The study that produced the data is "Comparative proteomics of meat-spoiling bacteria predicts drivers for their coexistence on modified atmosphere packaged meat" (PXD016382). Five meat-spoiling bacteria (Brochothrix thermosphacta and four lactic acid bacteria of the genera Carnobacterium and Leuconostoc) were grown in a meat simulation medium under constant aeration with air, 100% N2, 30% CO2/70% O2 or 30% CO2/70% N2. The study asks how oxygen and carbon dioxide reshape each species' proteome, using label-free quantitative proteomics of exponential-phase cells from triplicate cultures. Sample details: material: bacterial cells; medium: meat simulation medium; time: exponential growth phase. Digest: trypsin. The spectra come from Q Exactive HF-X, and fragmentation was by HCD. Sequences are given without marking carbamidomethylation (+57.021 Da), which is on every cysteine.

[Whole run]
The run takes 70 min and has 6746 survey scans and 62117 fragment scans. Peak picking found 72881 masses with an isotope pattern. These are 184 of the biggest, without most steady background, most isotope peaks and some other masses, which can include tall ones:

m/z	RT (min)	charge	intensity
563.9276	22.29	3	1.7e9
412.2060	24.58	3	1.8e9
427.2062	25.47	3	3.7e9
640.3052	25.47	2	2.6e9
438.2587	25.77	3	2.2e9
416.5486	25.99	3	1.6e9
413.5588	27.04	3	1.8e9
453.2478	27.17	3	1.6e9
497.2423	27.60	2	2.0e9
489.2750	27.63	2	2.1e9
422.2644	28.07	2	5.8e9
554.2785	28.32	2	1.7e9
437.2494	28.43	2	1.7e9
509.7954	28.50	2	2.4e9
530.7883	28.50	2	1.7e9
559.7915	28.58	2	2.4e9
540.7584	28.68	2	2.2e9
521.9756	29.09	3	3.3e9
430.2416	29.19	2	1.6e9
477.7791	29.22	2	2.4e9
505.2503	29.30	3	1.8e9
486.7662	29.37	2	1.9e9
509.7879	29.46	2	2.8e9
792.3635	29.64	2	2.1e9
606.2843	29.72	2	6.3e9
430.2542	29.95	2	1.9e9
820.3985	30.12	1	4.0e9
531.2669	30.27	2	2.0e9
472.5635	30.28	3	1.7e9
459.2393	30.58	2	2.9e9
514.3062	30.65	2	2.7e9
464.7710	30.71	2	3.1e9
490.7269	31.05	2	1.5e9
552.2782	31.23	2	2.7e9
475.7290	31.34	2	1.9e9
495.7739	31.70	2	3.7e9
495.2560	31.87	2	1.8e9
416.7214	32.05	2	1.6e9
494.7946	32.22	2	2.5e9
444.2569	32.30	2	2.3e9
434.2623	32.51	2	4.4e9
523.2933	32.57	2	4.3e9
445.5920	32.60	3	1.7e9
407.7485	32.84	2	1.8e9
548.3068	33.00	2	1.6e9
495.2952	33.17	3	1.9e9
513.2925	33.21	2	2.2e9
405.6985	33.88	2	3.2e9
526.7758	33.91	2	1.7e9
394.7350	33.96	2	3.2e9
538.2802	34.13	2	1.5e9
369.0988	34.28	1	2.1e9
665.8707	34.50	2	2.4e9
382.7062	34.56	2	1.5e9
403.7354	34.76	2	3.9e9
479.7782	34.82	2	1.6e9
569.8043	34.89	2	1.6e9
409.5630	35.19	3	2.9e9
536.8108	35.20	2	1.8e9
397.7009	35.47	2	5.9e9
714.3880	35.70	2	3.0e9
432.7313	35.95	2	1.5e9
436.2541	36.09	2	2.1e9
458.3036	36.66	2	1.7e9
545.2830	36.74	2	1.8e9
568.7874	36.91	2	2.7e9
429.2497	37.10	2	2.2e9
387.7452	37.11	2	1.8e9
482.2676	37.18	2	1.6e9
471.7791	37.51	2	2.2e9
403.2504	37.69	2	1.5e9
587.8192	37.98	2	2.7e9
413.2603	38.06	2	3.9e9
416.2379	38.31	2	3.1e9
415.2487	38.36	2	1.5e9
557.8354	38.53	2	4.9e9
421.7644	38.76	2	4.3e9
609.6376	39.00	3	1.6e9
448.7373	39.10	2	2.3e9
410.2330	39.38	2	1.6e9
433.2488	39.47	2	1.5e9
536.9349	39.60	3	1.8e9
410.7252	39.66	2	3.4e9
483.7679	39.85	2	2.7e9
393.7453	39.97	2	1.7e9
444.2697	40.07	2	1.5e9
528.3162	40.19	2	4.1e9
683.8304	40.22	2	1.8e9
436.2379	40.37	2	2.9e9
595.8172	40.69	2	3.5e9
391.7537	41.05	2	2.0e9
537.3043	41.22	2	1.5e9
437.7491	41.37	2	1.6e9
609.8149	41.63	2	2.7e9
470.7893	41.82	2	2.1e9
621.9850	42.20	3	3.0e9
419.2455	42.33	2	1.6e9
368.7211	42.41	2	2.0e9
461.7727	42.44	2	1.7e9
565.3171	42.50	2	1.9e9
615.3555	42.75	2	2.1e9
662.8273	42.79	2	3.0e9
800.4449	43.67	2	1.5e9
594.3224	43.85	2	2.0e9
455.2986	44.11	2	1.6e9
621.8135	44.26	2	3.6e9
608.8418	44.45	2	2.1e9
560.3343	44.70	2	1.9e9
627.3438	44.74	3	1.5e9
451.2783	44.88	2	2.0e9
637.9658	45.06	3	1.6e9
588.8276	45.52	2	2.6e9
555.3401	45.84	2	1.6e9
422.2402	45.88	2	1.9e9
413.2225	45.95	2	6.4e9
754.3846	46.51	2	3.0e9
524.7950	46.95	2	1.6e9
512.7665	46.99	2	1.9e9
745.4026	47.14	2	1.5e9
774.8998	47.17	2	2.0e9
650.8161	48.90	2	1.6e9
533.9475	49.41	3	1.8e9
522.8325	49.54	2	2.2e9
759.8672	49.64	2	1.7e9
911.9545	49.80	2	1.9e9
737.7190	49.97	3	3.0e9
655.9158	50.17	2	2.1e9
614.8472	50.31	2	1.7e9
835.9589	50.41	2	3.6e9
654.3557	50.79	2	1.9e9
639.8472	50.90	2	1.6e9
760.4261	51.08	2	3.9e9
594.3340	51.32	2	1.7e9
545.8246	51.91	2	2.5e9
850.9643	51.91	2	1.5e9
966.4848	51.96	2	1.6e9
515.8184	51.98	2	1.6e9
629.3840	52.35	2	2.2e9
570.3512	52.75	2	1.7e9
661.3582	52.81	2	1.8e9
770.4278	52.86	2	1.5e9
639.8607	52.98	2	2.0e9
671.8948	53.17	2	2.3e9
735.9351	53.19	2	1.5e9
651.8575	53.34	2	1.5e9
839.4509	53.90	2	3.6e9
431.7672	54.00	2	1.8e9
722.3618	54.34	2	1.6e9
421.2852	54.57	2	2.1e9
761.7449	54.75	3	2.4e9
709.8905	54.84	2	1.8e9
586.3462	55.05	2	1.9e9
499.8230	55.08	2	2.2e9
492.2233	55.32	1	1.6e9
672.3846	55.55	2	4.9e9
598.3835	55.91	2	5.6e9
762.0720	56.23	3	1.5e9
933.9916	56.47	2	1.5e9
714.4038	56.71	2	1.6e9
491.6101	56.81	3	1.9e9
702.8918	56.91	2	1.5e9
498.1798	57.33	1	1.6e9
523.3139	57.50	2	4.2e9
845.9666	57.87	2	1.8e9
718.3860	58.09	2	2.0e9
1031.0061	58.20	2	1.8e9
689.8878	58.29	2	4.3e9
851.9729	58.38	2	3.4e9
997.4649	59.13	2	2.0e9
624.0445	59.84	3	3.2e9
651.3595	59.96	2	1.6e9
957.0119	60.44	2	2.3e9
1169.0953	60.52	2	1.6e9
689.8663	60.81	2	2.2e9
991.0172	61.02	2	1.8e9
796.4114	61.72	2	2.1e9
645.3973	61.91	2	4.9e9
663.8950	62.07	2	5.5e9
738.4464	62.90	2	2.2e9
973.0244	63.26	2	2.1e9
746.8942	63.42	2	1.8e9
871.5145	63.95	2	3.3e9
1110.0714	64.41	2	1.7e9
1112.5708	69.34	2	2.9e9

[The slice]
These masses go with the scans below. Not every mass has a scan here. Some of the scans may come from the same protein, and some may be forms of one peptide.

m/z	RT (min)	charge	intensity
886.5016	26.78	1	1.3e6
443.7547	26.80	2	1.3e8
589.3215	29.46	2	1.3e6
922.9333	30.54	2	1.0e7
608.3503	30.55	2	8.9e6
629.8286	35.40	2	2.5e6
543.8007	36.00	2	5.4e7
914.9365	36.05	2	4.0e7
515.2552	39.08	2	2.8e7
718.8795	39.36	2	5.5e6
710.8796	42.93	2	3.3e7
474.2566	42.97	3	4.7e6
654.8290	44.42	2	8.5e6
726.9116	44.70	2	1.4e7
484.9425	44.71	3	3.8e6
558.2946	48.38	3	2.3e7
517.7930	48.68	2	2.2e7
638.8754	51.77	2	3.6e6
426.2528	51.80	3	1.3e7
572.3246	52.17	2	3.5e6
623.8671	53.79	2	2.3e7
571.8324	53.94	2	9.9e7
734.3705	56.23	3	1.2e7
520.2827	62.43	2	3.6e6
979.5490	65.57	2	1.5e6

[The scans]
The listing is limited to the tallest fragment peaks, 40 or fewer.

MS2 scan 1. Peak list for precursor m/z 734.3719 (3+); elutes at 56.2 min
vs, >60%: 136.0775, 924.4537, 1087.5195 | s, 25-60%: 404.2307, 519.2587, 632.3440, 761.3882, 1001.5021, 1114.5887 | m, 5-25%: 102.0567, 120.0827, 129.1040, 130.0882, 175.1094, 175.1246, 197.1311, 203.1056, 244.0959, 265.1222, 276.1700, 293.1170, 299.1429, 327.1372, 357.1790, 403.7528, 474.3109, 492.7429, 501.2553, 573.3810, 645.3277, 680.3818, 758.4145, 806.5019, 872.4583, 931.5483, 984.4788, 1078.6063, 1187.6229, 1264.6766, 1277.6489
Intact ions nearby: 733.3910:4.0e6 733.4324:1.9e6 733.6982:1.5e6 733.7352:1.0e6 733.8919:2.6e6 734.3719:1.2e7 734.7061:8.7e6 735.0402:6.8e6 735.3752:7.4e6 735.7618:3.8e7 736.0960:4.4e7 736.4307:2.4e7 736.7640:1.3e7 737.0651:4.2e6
Best match: KSLSNDINEIYYELDQTR (secure)
Ions assigned:
102.0567: imm E
136.0775: imm Y
244.0959: NE internal
265.1222: YE-CO internal
276.1700: y2
293.1170: YE internal
299.1429: YY-CO internal
327.1372: YY internal
357.1790: INE internal
404.2307: y3
492.7429: b9-NH3++
501.2553: b9++
519.2587: y4
632.3440: y5
645.3277: b6
758.4145: b7
761.3882: y6
872.4583: b8
924.4537: y7
984.4788: b9-NH3
1001.5021: b9
1087.5195: y8
1114.5887: b10
1277.6489: b11

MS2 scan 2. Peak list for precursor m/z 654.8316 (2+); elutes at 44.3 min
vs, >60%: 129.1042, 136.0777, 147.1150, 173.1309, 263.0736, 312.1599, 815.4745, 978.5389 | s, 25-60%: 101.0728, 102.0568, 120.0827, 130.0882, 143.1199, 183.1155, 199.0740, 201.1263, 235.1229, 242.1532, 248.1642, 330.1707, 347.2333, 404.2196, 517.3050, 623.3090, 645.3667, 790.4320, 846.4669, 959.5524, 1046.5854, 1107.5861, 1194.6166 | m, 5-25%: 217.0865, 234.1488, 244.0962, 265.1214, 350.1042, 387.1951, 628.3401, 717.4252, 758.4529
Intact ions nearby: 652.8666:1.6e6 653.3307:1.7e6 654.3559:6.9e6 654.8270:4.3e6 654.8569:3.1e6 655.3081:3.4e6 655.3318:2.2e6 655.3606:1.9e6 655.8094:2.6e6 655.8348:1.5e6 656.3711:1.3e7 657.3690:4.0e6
Best match: M[Oxidation]DSLEQELVTK (secure)
Ions assigned:
101.0728: imm Q
102.0568: imm E
129.1042: y1-H2O
130.0882: y1-NH3
147.1150: y1
199.0740: b2-CH4SO
248.1642: y2
263.0736: b2
347.2333: y3
350.1042: b3
717.4252: y6
846.4669: y7
959.5524: y8
1046.5854: y9
Probable co-eluting peptide: LSEYGLQLQEK, 2+, precursor 654.36. Ions: b2 201.1263, b3 330.1707, y3 404.2196, y4 517.3050, y5 645.3667, y6 758.4529, y7 815.4745, y8 978.5389, y9 1107.5861, y10 1194.6166

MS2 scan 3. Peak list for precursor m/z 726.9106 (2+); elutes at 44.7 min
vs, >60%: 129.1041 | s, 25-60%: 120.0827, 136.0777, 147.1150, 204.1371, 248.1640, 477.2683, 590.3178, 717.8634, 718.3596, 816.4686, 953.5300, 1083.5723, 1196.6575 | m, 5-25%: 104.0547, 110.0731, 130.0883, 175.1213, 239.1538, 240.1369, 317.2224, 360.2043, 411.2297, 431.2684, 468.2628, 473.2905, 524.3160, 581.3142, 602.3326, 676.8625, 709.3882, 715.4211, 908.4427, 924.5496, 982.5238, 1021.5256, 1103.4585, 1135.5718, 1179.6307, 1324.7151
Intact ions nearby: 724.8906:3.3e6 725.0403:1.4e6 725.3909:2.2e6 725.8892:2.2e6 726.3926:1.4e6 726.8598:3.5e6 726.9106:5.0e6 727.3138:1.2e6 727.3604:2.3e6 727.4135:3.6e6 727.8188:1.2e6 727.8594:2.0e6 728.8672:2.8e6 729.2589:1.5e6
Best match: KQLTDTIELYTK (secure)
Ions assigned:
129.1041: y1-H2O
130.0883: y1-NH3
136.0777: imm Y
147.1150: y1
239.1538: b2-H2O
240.1369: b2-NH3
248.1640: y2
411.2297: y3
524.3160: y4
590.3178: y10-NH3++
982.5238: y8
1083.5723: y9
1179.6307: y10-NH3
1196.6575: y10
1324.7151: y11

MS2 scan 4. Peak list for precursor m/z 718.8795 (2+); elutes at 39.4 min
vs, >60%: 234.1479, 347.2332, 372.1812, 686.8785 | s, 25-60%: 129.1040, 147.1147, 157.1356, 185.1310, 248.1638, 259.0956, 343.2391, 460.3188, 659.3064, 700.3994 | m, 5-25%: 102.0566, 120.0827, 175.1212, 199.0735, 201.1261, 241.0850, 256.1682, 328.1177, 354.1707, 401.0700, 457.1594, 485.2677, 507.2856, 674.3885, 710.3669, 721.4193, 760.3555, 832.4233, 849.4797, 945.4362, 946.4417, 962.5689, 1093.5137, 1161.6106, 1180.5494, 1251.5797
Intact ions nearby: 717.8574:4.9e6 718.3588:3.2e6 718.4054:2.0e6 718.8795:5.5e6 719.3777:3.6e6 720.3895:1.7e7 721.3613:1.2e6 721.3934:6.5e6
Relative to scan 2, the neutral mass is about 128.10 Da heavier. Recurring here: that scan's y1, y2 and y3.
Best match: KM[Oxidation]DSLEQELVTK (probable)
Ions assigned:
102.0566: imm E
129.1040: y1-H2O
147.1147: y1
248.1638: y2
347.2332: y3
460.3188: y4
686.8785: parent-CH4SO++
700.3994: y6-NH3
710.3669: parent-NH3++
1161.6106: y10
Probable co-eluting peptide: AIASFNATPEEER, 2+, precursor 717.86. Ions: y1 175.1212, b2 185.1310, b3 256.1682, y5 659.3064, y6 760.3555, y8 945.4362

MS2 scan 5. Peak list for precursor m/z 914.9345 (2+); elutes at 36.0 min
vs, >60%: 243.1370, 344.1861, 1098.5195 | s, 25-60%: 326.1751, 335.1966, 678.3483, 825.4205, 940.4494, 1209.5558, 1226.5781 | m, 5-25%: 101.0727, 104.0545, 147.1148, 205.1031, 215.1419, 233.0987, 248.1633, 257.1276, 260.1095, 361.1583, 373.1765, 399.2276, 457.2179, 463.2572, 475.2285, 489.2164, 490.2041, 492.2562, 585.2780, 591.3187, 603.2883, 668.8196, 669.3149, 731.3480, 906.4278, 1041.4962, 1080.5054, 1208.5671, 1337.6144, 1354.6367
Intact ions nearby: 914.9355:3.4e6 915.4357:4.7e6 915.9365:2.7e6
Best match: IETMQQGTDFSQQSTK (secure)
Ions assigned:
101.0727: imm Q
104.0545: imm M
147.1148: y1
205.1031: TM-CO internal
215.1419: a2
233.0987: TM internal
243.1370: b2
248.1633: y2
257.1276: QQ internal
260.1095: MQ internal
326.1751: b3-H2O
335.1966: y3
344.1861: b3
361.1583: TMQ internal
457.2179: b4-H2O
463.2572: y4
475.2285: b4
489.2164: TMQQ internal
490.2041: ETMQ internal
585.2780: b5-H2O
591.3187: y5
603.2883: b5
668.8196: y12-H2O++
669.3149: y12-NH3++
678.3483: y6
731.3480: b6
825.4205: y7
906.4278: parent-NH3++
940.4494: y8
1041.4962: y9
1080.5054: y10-H2O
1098.5195: y10
1208.5671: y11-H2O
1209.5558: y11-NH3
1226.5781: y11
1337.6144: y12-NH3
1354.6367: y12

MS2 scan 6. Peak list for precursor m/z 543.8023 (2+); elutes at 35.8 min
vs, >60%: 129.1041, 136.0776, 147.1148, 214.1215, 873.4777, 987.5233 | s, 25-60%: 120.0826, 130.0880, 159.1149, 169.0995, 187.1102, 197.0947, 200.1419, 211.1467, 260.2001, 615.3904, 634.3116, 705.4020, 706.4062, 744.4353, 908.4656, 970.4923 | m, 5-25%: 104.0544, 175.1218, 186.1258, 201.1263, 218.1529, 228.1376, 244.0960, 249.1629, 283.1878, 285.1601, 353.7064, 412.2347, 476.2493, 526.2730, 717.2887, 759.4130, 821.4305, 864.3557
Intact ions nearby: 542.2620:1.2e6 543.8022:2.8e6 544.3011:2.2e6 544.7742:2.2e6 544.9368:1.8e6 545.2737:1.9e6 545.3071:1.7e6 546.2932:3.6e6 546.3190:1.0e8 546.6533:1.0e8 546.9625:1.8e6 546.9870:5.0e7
Best match: VNEENQLLK (secure)
Ions assigned:
129.1041: y1-H2O
130.0880: y1-NH3
147.1148: y1
186.1258: a2
197.0947: b2-NH3
214.1215: b2
260.2001: y2
615.3904: y5
744.4353: y6
873.4777: y7
970.4923: y8-NH3
987.5233: y8

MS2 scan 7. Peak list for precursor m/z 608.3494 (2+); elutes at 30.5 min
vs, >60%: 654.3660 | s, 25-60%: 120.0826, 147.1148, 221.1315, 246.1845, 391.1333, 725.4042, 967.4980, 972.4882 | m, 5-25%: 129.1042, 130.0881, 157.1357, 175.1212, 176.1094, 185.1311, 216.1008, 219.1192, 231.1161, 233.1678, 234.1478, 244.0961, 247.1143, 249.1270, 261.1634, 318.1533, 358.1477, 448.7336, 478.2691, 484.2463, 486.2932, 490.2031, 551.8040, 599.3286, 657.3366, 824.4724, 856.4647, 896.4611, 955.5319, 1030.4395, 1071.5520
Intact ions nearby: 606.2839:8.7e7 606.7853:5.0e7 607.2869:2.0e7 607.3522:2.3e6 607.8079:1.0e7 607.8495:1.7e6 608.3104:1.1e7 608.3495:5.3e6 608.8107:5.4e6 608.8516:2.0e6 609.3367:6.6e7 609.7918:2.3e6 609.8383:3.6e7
Best match: LFVEKDHISK (probable)
Ions assigned:
120.0826: imm F
129.1042: y1-H2O
130.0881: y1-NH3
147.1148: y1
233.1678: a2
234.1478: y2
261.1634: b2
478.2691: y8++
551.8040: y9++
599.3286: y5
856.4647: y7
955.5319: y8

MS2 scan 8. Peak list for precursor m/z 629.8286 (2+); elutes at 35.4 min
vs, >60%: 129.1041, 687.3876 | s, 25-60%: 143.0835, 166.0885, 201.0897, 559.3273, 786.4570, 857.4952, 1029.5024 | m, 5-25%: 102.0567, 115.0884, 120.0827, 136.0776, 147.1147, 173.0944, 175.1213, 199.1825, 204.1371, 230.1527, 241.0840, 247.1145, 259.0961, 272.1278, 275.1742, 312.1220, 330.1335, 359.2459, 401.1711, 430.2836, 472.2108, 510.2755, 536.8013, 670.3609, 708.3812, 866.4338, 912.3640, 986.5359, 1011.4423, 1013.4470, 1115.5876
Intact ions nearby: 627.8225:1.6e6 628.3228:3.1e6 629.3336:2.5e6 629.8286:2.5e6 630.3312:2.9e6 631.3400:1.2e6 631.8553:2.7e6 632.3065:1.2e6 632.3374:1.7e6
Best match: TKYDYEAIAGK (probable)
Ions assigned:
102.0567: imm E
129.1041: y1-H2O
136.0776: imm Y
147.1147: y1
204.1371: y2
230.1527: b2
275.1742: y3
866.4338: y8
1029.5024: y9

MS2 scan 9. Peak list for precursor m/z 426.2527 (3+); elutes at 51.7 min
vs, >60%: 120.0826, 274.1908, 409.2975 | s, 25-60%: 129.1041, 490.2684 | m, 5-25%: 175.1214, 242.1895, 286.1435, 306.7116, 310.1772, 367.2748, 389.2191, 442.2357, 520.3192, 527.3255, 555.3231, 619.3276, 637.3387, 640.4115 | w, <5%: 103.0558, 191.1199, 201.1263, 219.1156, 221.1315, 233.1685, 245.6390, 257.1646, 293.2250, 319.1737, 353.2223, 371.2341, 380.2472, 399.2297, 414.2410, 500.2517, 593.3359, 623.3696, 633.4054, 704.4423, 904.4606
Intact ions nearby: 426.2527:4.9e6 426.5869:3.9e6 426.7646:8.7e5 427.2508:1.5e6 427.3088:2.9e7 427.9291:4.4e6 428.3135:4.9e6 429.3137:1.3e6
Best match: LKLN[Deamidated]GLFTDVR (probable)
Ions assigned:
120.0826: imm F
175.1214: y1
242.1895: b2
245.6390: y4++
257.1646: y2-NH3
274.1908: y2
286.1435: LN[Deamidated]G internal
319.1737: y5++
389.2191: y3
399.2297: LN[Deamidated]GL internal
414.2410: KLN[Deamidated]G internal
490.2684: y4
527.3255: b5
619.3276: y5-H2O
637.3387: y5
640.4115: b6
904.4606: y8-H2O

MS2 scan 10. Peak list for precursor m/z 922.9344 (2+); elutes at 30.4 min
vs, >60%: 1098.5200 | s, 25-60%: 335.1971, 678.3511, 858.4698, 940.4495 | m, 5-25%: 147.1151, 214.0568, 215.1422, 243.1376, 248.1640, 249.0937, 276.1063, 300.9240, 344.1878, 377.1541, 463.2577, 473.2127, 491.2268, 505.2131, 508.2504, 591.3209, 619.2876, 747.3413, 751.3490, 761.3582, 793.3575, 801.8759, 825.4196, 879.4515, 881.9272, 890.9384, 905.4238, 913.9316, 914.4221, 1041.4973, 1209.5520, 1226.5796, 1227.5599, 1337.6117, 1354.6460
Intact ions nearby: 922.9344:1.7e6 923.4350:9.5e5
Against scan 5, the neutral mass is about 16.00 Da heavier. Recurring here: scan 5's y5, y6, y7, y8, y9, y10, y11 and y12. Shifted by that mass: scan 5's b4 to 491.2268, b5 to 619.2876, b6 to 747.3413.
Best match: IETM[Oxidation]QQGTDFSQQSTK (secure)
Ions assigned:
147.1151: y1
215.1422: a2
243.1376: b2
248.1640: y2
249.0937: TM[Oxidation] internal
276.1063: M[Oxidation]Q internal
335.1971: y3
344.1878: b3
377.1541: TM[Oxidation]Q internal
463.2577: y4
473.2127: b4-H2O
491.2268: b4
505.2131: TM[Oxidation]QQ internal
591.3209: y5
619.2876: b5
678.3511: y6
747.3413: b6
751.3490: y13++
793.3575: y14-NH3++
801.8759: y14++
825.4196: y7
890.9384: parent-CH4SO++
905.4238: b8
913.9316: parent-H2O++
914.4221: parent-NH3++
940.4495: y8
1041.4973: y9
1098.5200: y10
1209.5520: y11-NH3
1226.5796: y11
1337.6117: y12-NH3
1354.6460: y12

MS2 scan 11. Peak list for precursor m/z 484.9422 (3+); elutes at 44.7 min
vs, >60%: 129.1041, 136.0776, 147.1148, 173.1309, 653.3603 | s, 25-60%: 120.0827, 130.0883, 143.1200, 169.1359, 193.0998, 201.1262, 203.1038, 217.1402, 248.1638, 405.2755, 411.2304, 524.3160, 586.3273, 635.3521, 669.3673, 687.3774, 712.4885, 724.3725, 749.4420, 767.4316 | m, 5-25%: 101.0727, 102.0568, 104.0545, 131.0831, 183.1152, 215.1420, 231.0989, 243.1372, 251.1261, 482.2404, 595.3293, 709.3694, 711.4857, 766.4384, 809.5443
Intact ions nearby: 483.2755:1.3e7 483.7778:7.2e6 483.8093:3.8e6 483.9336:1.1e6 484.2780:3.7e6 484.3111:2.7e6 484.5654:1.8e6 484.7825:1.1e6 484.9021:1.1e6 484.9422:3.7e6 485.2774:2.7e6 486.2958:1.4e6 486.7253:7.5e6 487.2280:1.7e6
The same neutral mass as scan 3, at another charge and at about the same time. The peaks in common include scan 3's y1, y2, y3 and y4.
Best match: KQLTDTIELYTK (secure)
Ions assigned:
101.0727: imm Q
102.0568: imm E
120.0827: b2-H2O++
129.1041: y1-H2O
130.0883: y1-NH3
136.0776: imm Y
147.1148: y1
248.1638: y2
411.2304: y3
524.3160: y4
586.3273: b5
635.3521: y5-H2O
653.3603: y5
669.3673: b6-H2O
687.3774: b6
766.4384: y6

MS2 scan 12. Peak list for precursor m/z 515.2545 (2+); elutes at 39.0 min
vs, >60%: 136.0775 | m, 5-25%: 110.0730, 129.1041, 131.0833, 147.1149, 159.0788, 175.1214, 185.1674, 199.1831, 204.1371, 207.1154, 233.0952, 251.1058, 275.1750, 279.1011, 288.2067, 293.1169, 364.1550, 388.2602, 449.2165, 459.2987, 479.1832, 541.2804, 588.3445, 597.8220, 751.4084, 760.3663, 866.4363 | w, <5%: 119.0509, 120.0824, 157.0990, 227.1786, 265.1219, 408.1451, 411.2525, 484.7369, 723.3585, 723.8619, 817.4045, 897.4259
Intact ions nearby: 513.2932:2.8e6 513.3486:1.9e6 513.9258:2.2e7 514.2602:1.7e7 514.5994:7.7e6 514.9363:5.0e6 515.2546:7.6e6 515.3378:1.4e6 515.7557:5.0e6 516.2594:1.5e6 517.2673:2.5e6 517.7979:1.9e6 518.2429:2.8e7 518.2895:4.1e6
Against scan 8, the neutral mass is about 229.15 Da lighter. The peaks in common include that scan's y1, y2, y3 and y8.
Best match: YDYEAIAGK (secure)
Ions assigned:
129.1041: y1-H2O
136.0775: imm Y
147.1149: y1
204.1371: y2
251.1058: a2
265.1219: YE-CO internal
275.1750: y3
279.1011: b2
293.1169: YE internal
364.1550: YEA internal
388.2602: y4
408.1451: DYE internal
459.2987: y5
479.1832: DYEA internal
588.3445: y6
751.4084: y7
866.4363: y8

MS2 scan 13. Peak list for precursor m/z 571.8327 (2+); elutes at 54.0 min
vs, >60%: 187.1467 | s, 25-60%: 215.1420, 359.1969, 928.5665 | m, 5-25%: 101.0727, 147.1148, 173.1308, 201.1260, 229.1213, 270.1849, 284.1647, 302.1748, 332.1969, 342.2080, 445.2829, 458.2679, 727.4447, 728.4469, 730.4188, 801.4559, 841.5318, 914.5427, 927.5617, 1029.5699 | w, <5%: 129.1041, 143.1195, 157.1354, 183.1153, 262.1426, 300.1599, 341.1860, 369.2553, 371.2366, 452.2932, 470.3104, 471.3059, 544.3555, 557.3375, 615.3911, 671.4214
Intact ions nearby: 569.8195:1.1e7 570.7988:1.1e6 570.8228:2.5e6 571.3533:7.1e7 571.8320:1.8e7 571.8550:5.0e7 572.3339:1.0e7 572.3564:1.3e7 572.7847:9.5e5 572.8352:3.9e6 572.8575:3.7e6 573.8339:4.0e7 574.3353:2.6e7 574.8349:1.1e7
Best match: IDLADAVLNAK (secure)
Ions assigned:
129.1041: y1-H2O
147.1148: y1
201.1260: a2
229.1213: b2
300.1599: DLA internal
332.1969: y3
342.2080: b3
445.2829: y4
544.3555: y5
615.3911: y6
730.4188: y7
801.4559: y8
914.5427: y9
1029.5699: y10

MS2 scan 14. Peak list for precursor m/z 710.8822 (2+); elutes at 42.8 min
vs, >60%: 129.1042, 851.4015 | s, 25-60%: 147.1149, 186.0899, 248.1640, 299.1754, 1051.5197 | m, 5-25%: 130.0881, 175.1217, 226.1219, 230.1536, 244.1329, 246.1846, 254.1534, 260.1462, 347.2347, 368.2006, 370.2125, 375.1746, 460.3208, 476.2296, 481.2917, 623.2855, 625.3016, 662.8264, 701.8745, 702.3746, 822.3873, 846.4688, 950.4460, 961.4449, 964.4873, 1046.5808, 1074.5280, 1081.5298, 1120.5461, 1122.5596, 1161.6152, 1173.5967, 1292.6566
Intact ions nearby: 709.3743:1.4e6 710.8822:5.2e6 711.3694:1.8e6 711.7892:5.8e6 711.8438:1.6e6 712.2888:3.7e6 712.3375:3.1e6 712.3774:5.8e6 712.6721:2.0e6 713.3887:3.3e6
Compared with scan 4, this peptide measures about 15.99 Da lighter. Recurring here: that scan's y1, y2, y3, y4 and y10.
Best match: KMDSLEQELVTK (secure)
Ions assigned:
129.1042: y1-H2O
130.0881: y1-NH3
147.1149: y1
230.1536: y2-H2O
248.1640: y2
260.1462: b2
347.2347: y3
375.1746: b3
460.3208: y4
701.8745: parent-H2O++
702.3746: parent-H2O++ iso1
846.4688: y7
961.4449: b8
1046.5808: y9
1074.5280: b9
1161.6152: y10
1173.5967: b10
1292.6566: y11
Probable co-eluting peptide: ATEGLQAQFGEDR, 2+, precursor 711.35. Ions: y1 175.1217, y5 623.2855, y7 822.3873, y8 950.4460, y10 1120.5461

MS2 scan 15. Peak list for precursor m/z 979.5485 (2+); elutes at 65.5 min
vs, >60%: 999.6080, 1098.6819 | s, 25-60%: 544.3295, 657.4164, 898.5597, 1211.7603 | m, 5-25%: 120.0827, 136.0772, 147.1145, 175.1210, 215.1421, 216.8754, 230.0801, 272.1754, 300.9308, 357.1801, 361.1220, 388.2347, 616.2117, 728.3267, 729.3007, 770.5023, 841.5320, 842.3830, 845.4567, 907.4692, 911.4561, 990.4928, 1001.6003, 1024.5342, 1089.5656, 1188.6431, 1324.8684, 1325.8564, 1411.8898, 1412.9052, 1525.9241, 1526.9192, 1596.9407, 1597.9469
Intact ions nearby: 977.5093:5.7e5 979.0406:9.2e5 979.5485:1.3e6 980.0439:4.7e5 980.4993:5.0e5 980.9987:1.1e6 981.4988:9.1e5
Best match: no peptide assigned

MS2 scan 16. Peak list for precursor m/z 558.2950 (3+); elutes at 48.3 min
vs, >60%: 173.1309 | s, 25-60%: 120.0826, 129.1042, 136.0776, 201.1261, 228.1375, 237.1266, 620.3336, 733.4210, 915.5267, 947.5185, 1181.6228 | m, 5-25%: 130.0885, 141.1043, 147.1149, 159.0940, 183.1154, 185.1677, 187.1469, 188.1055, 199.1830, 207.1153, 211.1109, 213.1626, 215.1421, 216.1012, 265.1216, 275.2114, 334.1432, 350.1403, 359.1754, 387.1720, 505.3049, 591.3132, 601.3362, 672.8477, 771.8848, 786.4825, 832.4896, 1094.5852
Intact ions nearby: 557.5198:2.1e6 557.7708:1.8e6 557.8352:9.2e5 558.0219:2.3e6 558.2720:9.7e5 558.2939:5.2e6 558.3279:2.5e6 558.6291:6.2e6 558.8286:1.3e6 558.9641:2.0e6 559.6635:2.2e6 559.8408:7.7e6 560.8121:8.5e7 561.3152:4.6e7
Best match: INTYSFDVLDTEKK (secure)
Ions assigned:
120.0826: imm F
129.1042: y1-H2O
130.0885: y1-NH3
136.0776: imm Y
147.1149: y1
185.1677: VL-CO internal
188.1055: NT-CO internal
211.1109: b2-NH3
213.1626: VL internal
216.1012: NT internal
228.1375: b2
237.1266: TY-CO internal
265.1216: TY internal
275.2114: y2
350.1403: SFD internal
505.3049: y4
591.3132: y10++
620.3336: y5
672.8477: y11++
733.4210: y6
771.8848: y13-NH3++
832.4896: y7
947.5185: y8
1094.5852: y9
1181.6228: y10

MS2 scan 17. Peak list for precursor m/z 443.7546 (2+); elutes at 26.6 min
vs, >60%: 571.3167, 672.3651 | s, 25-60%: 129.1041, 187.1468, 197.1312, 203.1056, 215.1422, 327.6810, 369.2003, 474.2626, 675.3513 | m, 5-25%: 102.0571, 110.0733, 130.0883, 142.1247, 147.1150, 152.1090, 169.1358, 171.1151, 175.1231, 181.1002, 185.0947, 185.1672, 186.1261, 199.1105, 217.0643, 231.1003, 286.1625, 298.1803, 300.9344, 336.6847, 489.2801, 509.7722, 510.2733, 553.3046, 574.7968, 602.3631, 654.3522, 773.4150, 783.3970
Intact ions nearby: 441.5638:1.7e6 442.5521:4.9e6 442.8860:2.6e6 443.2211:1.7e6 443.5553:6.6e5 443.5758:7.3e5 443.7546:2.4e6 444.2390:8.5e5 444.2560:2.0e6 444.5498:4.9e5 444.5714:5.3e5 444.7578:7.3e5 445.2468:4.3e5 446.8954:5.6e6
Best match: LTTPPTEK (secure)
Ions assigned:
102.0571: imm E
129.1041: y1-H2O
130.0883: y1-NH3
147.1150: y1
171.1151: TP-CO internal
181.1002: TP-H2O internal
185.0947: TT-H2O internal
187.1468: a2
197.1312: b2-H2O
199.1105: TP internal
203.1056: TT internal
215.1422: b2
231.1003: TE internal
286.1625: y5++
298.1803: b3-H2O
327.6810: y6-H2O++
336.6847: y6++
474.2626: y4
553.3046: y5-H2O
571.3167: y5
654.3522: y6-H2O
672.3651: y6
773.4150: y7

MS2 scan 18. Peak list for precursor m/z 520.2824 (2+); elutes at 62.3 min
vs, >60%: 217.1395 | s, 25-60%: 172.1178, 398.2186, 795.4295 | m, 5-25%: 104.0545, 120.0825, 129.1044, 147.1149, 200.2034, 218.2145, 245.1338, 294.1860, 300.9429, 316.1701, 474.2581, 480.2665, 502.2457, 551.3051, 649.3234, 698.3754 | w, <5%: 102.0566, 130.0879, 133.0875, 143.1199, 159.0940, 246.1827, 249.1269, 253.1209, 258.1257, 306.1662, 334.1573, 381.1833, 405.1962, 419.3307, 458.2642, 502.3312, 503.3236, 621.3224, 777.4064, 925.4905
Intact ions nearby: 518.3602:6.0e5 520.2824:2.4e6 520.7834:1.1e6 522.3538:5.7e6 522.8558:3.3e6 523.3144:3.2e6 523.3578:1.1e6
Best match: MLPFAWFK (secure)
Ions assigned:
104.0545: imm M
120.0825: imm F
129.1044: y1-H2O
130.0879: y1-NH3
147.1149: y1
159.0940: imm W
217.1395: a2
245.1338: b2
258.1257: AW internal
294.1860: y2
306.1662: WF-CO internal
316.1701: PFA internal
334.1573: WF internal
398.2186: y6++
405.1962: FAW internal
480.2665: y3
551.3051: y4
649.3234: PFAWF internal
698.3754: y5
795.4295: y6

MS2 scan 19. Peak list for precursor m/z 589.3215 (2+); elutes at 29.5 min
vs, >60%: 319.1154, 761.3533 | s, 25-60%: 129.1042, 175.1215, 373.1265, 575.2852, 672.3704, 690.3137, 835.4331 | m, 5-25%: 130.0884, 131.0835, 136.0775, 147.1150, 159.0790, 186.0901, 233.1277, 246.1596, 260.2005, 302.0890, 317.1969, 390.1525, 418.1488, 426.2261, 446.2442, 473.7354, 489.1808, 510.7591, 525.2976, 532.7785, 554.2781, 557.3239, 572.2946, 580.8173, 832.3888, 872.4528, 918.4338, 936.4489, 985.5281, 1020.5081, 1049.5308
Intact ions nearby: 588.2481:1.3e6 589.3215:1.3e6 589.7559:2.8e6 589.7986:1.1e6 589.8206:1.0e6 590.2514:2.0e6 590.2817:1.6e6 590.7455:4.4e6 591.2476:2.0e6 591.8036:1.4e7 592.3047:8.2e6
Best match: KLAM[Oxidation]AEEELK (probable)
Ions assigned:
129.1042: y1-H2O
130.0884: y1-NH3
147.1150: y1
260.2005: y2
872.4528: y8-CH4SO
918.4338: b8
936.4489: y8
985.5281: y9-CH4SO
1049.5308: y9

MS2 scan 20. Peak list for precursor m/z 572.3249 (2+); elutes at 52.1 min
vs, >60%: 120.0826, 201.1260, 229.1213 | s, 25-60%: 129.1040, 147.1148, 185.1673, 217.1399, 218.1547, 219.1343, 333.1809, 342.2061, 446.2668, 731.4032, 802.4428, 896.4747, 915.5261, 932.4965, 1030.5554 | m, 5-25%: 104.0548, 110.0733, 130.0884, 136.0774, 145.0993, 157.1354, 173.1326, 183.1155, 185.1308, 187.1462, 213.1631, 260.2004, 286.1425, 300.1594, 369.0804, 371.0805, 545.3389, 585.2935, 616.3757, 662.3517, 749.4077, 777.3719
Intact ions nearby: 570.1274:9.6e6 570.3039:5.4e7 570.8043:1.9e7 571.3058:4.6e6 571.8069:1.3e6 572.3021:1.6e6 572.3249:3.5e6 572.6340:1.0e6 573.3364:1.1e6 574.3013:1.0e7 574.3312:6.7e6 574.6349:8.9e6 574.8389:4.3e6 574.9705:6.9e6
Against scan 13, this peptide measures about 0.98 Da heavier. Recurring here: scan 13's b2, b3 and y1. Shifted by that mass: scan 13's y3 to 333.1809, y4 to 446.2668, y5 to 545.3389, y6 to 616.3757, y7 to 731.4032.
Best match: IDLADAVLN[Deamidated]AK (secure)
Ions assigned:
129.1040: y1-H2O
130.0884: y1-NH3
147.1148: y1
157.1354: LA-CO internal
185.1308: LA internal
185.1673: VL-CO internal
201.1260: a2
213.1631: VL internal
218.1547: y2
229.1213: b2
286.1425: DAV internal
300.1594: DLA internal
333.1809: y3
342.2061: b3
446.2668: y4
545.3389: y5
616.3757: y6
731.4032: y7
802.4428: y8
915.5261: y9
1030.5554: y10

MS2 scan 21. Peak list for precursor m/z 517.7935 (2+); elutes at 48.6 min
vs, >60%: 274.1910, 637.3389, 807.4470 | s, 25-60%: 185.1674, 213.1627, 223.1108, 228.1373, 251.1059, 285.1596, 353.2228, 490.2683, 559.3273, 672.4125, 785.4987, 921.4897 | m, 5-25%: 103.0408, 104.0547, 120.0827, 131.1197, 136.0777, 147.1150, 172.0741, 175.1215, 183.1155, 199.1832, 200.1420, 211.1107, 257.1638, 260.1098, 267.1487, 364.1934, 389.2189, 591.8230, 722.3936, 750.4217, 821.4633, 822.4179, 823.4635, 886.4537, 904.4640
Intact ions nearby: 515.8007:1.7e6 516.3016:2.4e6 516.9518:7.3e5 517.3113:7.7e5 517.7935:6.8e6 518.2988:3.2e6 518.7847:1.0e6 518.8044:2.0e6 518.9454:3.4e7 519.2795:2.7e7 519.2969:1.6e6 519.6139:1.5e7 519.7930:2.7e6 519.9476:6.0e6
Compared with scan 9, this peptide measures about 242.16 Da lighter. Shared peaks include that scan's y1, y2, y3, y4 and y5. Shifted by that mass: scan 9's b5 to 285.1596 (b3 here).
Best match: LNGLFTDVR (secure)
Ions assigned:
120.0827: imm F
172.0741: NG internal
175.1215: y1
200.1420: a2
211.1107: b2-NH3
228.1373: b2
257.1638: a3
267.1487: b3-H2O
274.1910: y2
285.1596: b3
389.2189: y3
490.2683: y4
637.3389: y5
750.4217: y6
807.4470: y7
904.4640: y8-NH3
921.4897: y8

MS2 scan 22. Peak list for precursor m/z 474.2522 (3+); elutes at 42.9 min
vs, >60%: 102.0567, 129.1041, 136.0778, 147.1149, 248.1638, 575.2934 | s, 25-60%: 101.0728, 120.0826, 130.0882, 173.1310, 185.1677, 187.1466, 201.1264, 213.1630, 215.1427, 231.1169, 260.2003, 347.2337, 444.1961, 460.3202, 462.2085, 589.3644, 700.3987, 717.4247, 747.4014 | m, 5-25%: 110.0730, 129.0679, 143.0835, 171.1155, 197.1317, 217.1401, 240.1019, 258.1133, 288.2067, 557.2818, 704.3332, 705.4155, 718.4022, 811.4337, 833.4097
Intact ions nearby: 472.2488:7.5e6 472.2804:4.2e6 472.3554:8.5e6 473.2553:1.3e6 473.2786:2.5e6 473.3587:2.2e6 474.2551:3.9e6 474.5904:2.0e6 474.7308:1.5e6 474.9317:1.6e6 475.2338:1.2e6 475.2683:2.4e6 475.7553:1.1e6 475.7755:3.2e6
The same neutral mass as scan 14, in a different charge state and at about the same time. Recurring here: scan 14's y1, y2, y3 and y4.
Best match: KMDSLEQELVTK (probable)
Ions assigned:
101.0728: imm Q
102.0567: imm E
129.1041: y1-H2O
130.0882: y1-NH3
147.1149: y1
248.1638: y2
347.2337: y3
444.1961: b4-H2O
460.3202: y4
462.2085: b4
557.2818: b5-H2O
575.2934: b5
589.3644: y5
700.3987: y6-NH3
704.3332: b6
717.4247: y6

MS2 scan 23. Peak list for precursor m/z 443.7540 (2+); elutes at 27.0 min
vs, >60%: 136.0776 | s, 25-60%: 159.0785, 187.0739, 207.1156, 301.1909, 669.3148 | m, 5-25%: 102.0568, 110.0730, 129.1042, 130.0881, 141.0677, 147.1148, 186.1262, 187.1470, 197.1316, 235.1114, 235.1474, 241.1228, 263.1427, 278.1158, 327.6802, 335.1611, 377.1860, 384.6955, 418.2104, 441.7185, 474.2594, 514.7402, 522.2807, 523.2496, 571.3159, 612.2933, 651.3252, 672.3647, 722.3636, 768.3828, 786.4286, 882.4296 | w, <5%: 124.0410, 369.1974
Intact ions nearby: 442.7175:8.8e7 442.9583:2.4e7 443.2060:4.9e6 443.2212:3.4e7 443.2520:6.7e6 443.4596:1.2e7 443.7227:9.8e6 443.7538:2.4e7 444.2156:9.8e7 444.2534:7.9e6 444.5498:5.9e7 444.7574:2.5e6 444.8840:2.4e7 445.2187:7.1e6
The same precursor as scan 17 and at about the same time. The peaks in common include scan 17's y1, y4, y5 and y6.
Best match: LTTPPTEK (probable)
Ions assigned:
130.0881: y1-NH3
147.1148: y1
187.1470: a2
197.1316: b2-H2O
327.6802: y6-H2O++
474.2594: y4
571.3159: y5
672.3647: y6
722.3636: b7-H2O

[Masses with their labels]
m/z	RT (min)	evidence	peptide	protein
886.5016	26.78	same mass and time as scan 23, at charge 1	LTTPPTEK	Lipopolysaccharide assembly protein A domain-containing protein (A0A7Z8CY34)
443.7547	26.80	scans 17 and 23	LTTPPTEK	Lipopolysaccharide assembly protein A domain-containing protein (A0A7Z8CY34)
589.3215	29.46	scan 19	KLAM[Oxidation]AEEELK	Uncharacterized protein (A0A7Z8G5R7)
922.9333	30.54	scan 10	IETM[Oxidation]QQGTDFSQQSTK	Uncharacterized protein (A0A7Z8G5R7)
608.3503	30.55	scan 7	LFVEKDHISK	rnj
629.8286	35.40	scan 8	TKYDYEAIAGK	Uncharacterized protein (A0A7Z8G5R7)
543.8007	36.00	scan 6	VNEENQLLK	Uncharacterized protein (A0A7Z8G5R7)
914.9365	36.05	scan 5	IETMQQGTDFSQQSTK	Uncharacterized protein (A0A7Z8G5R7)
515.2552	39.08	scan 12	YDYEAIAGK	Uncharacterized protein (A0A7Z8G5R7)
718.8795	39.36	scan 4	KM[Oxidation]DSLEQELVTK	Lipopolysaccharide assembly protein A domain-containing protein (A0A7Z8CY34)
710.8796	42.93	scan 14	KMDSLEQELVTK	Lipopolysaccharide assembly protein A domain-containing protein (A0A7Z8CY34)
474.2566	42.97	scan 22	KMDSLEQELVTK	Lipopolysaccharide assembly protein A domain-containing protein (A0A7Z8CY34)
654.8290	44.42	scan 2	M[Oxidation]DSLEQELVTK	Lipopolysaccharide assembly protein A domain-containing protein (A0A7Z8CY34)
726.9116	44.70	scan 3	KQLTDTIELYTK	Uncharacterized protein (A0A7Z8G5R7)
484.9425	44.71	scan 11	KQLTDTIELYTK	Uncharacterized protein (A0A7Z8G5R7)
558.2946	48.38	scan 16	INTYSFDVLDTEKK	Uncharacterized protein (A0A7Z8G5R7)
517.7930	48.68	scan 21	LNGLFTDVR	Uncharacterized protein (A0A7Z8G5R7)
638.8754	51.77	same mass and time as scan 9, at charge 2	LKLN[Deamidated]GLFTDVR	Uncharacterized protein (A0A7Z8G5R7)
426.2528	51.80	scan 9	LKLN[Deamidated]GLFTDVR	Uncharacterized protein (A0A7Z8G5R7)
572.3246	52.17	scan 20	IDLADAVLN[Deamidated]AK	Uncharacterized protein (A0A7Z8G5R7)
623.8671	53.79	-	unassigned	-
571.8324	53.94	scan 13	IDLADAVLNAK	Uncharacterized protein (A0A7Z8G5R7)
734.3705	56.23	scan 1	KSLSNDINEIYYELDQTR	Uncharacterized protein (A0A7Z8G5R7)
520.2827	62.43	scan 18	MLPFAWFK	Uncharacterized protein (A0A7Z8G5R7)
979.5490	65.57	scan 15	unassigned	-

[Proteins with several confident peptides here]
- Scans 1, 3, 5, 6, 8, 9, 10, 11, 12, 13, 16, 18, 19, 20 and 21: 12 peptides of Uncharacterized protein (CKN69_04945, A0A7Z8G5R7). These scans cover residues 1-8, 52-62, 80-89, 102-138, 144-157, 180-190 and 216-244 of its 259 residues.
- Scans 2, 4, 14, 17, 22 and 23: 3 peptides of Lipopolysaccharide assembly protein A domain-containing protein (CKN69_07545, A0A7Z8CY34). These scans cover residues 113-132 of its 134 residues.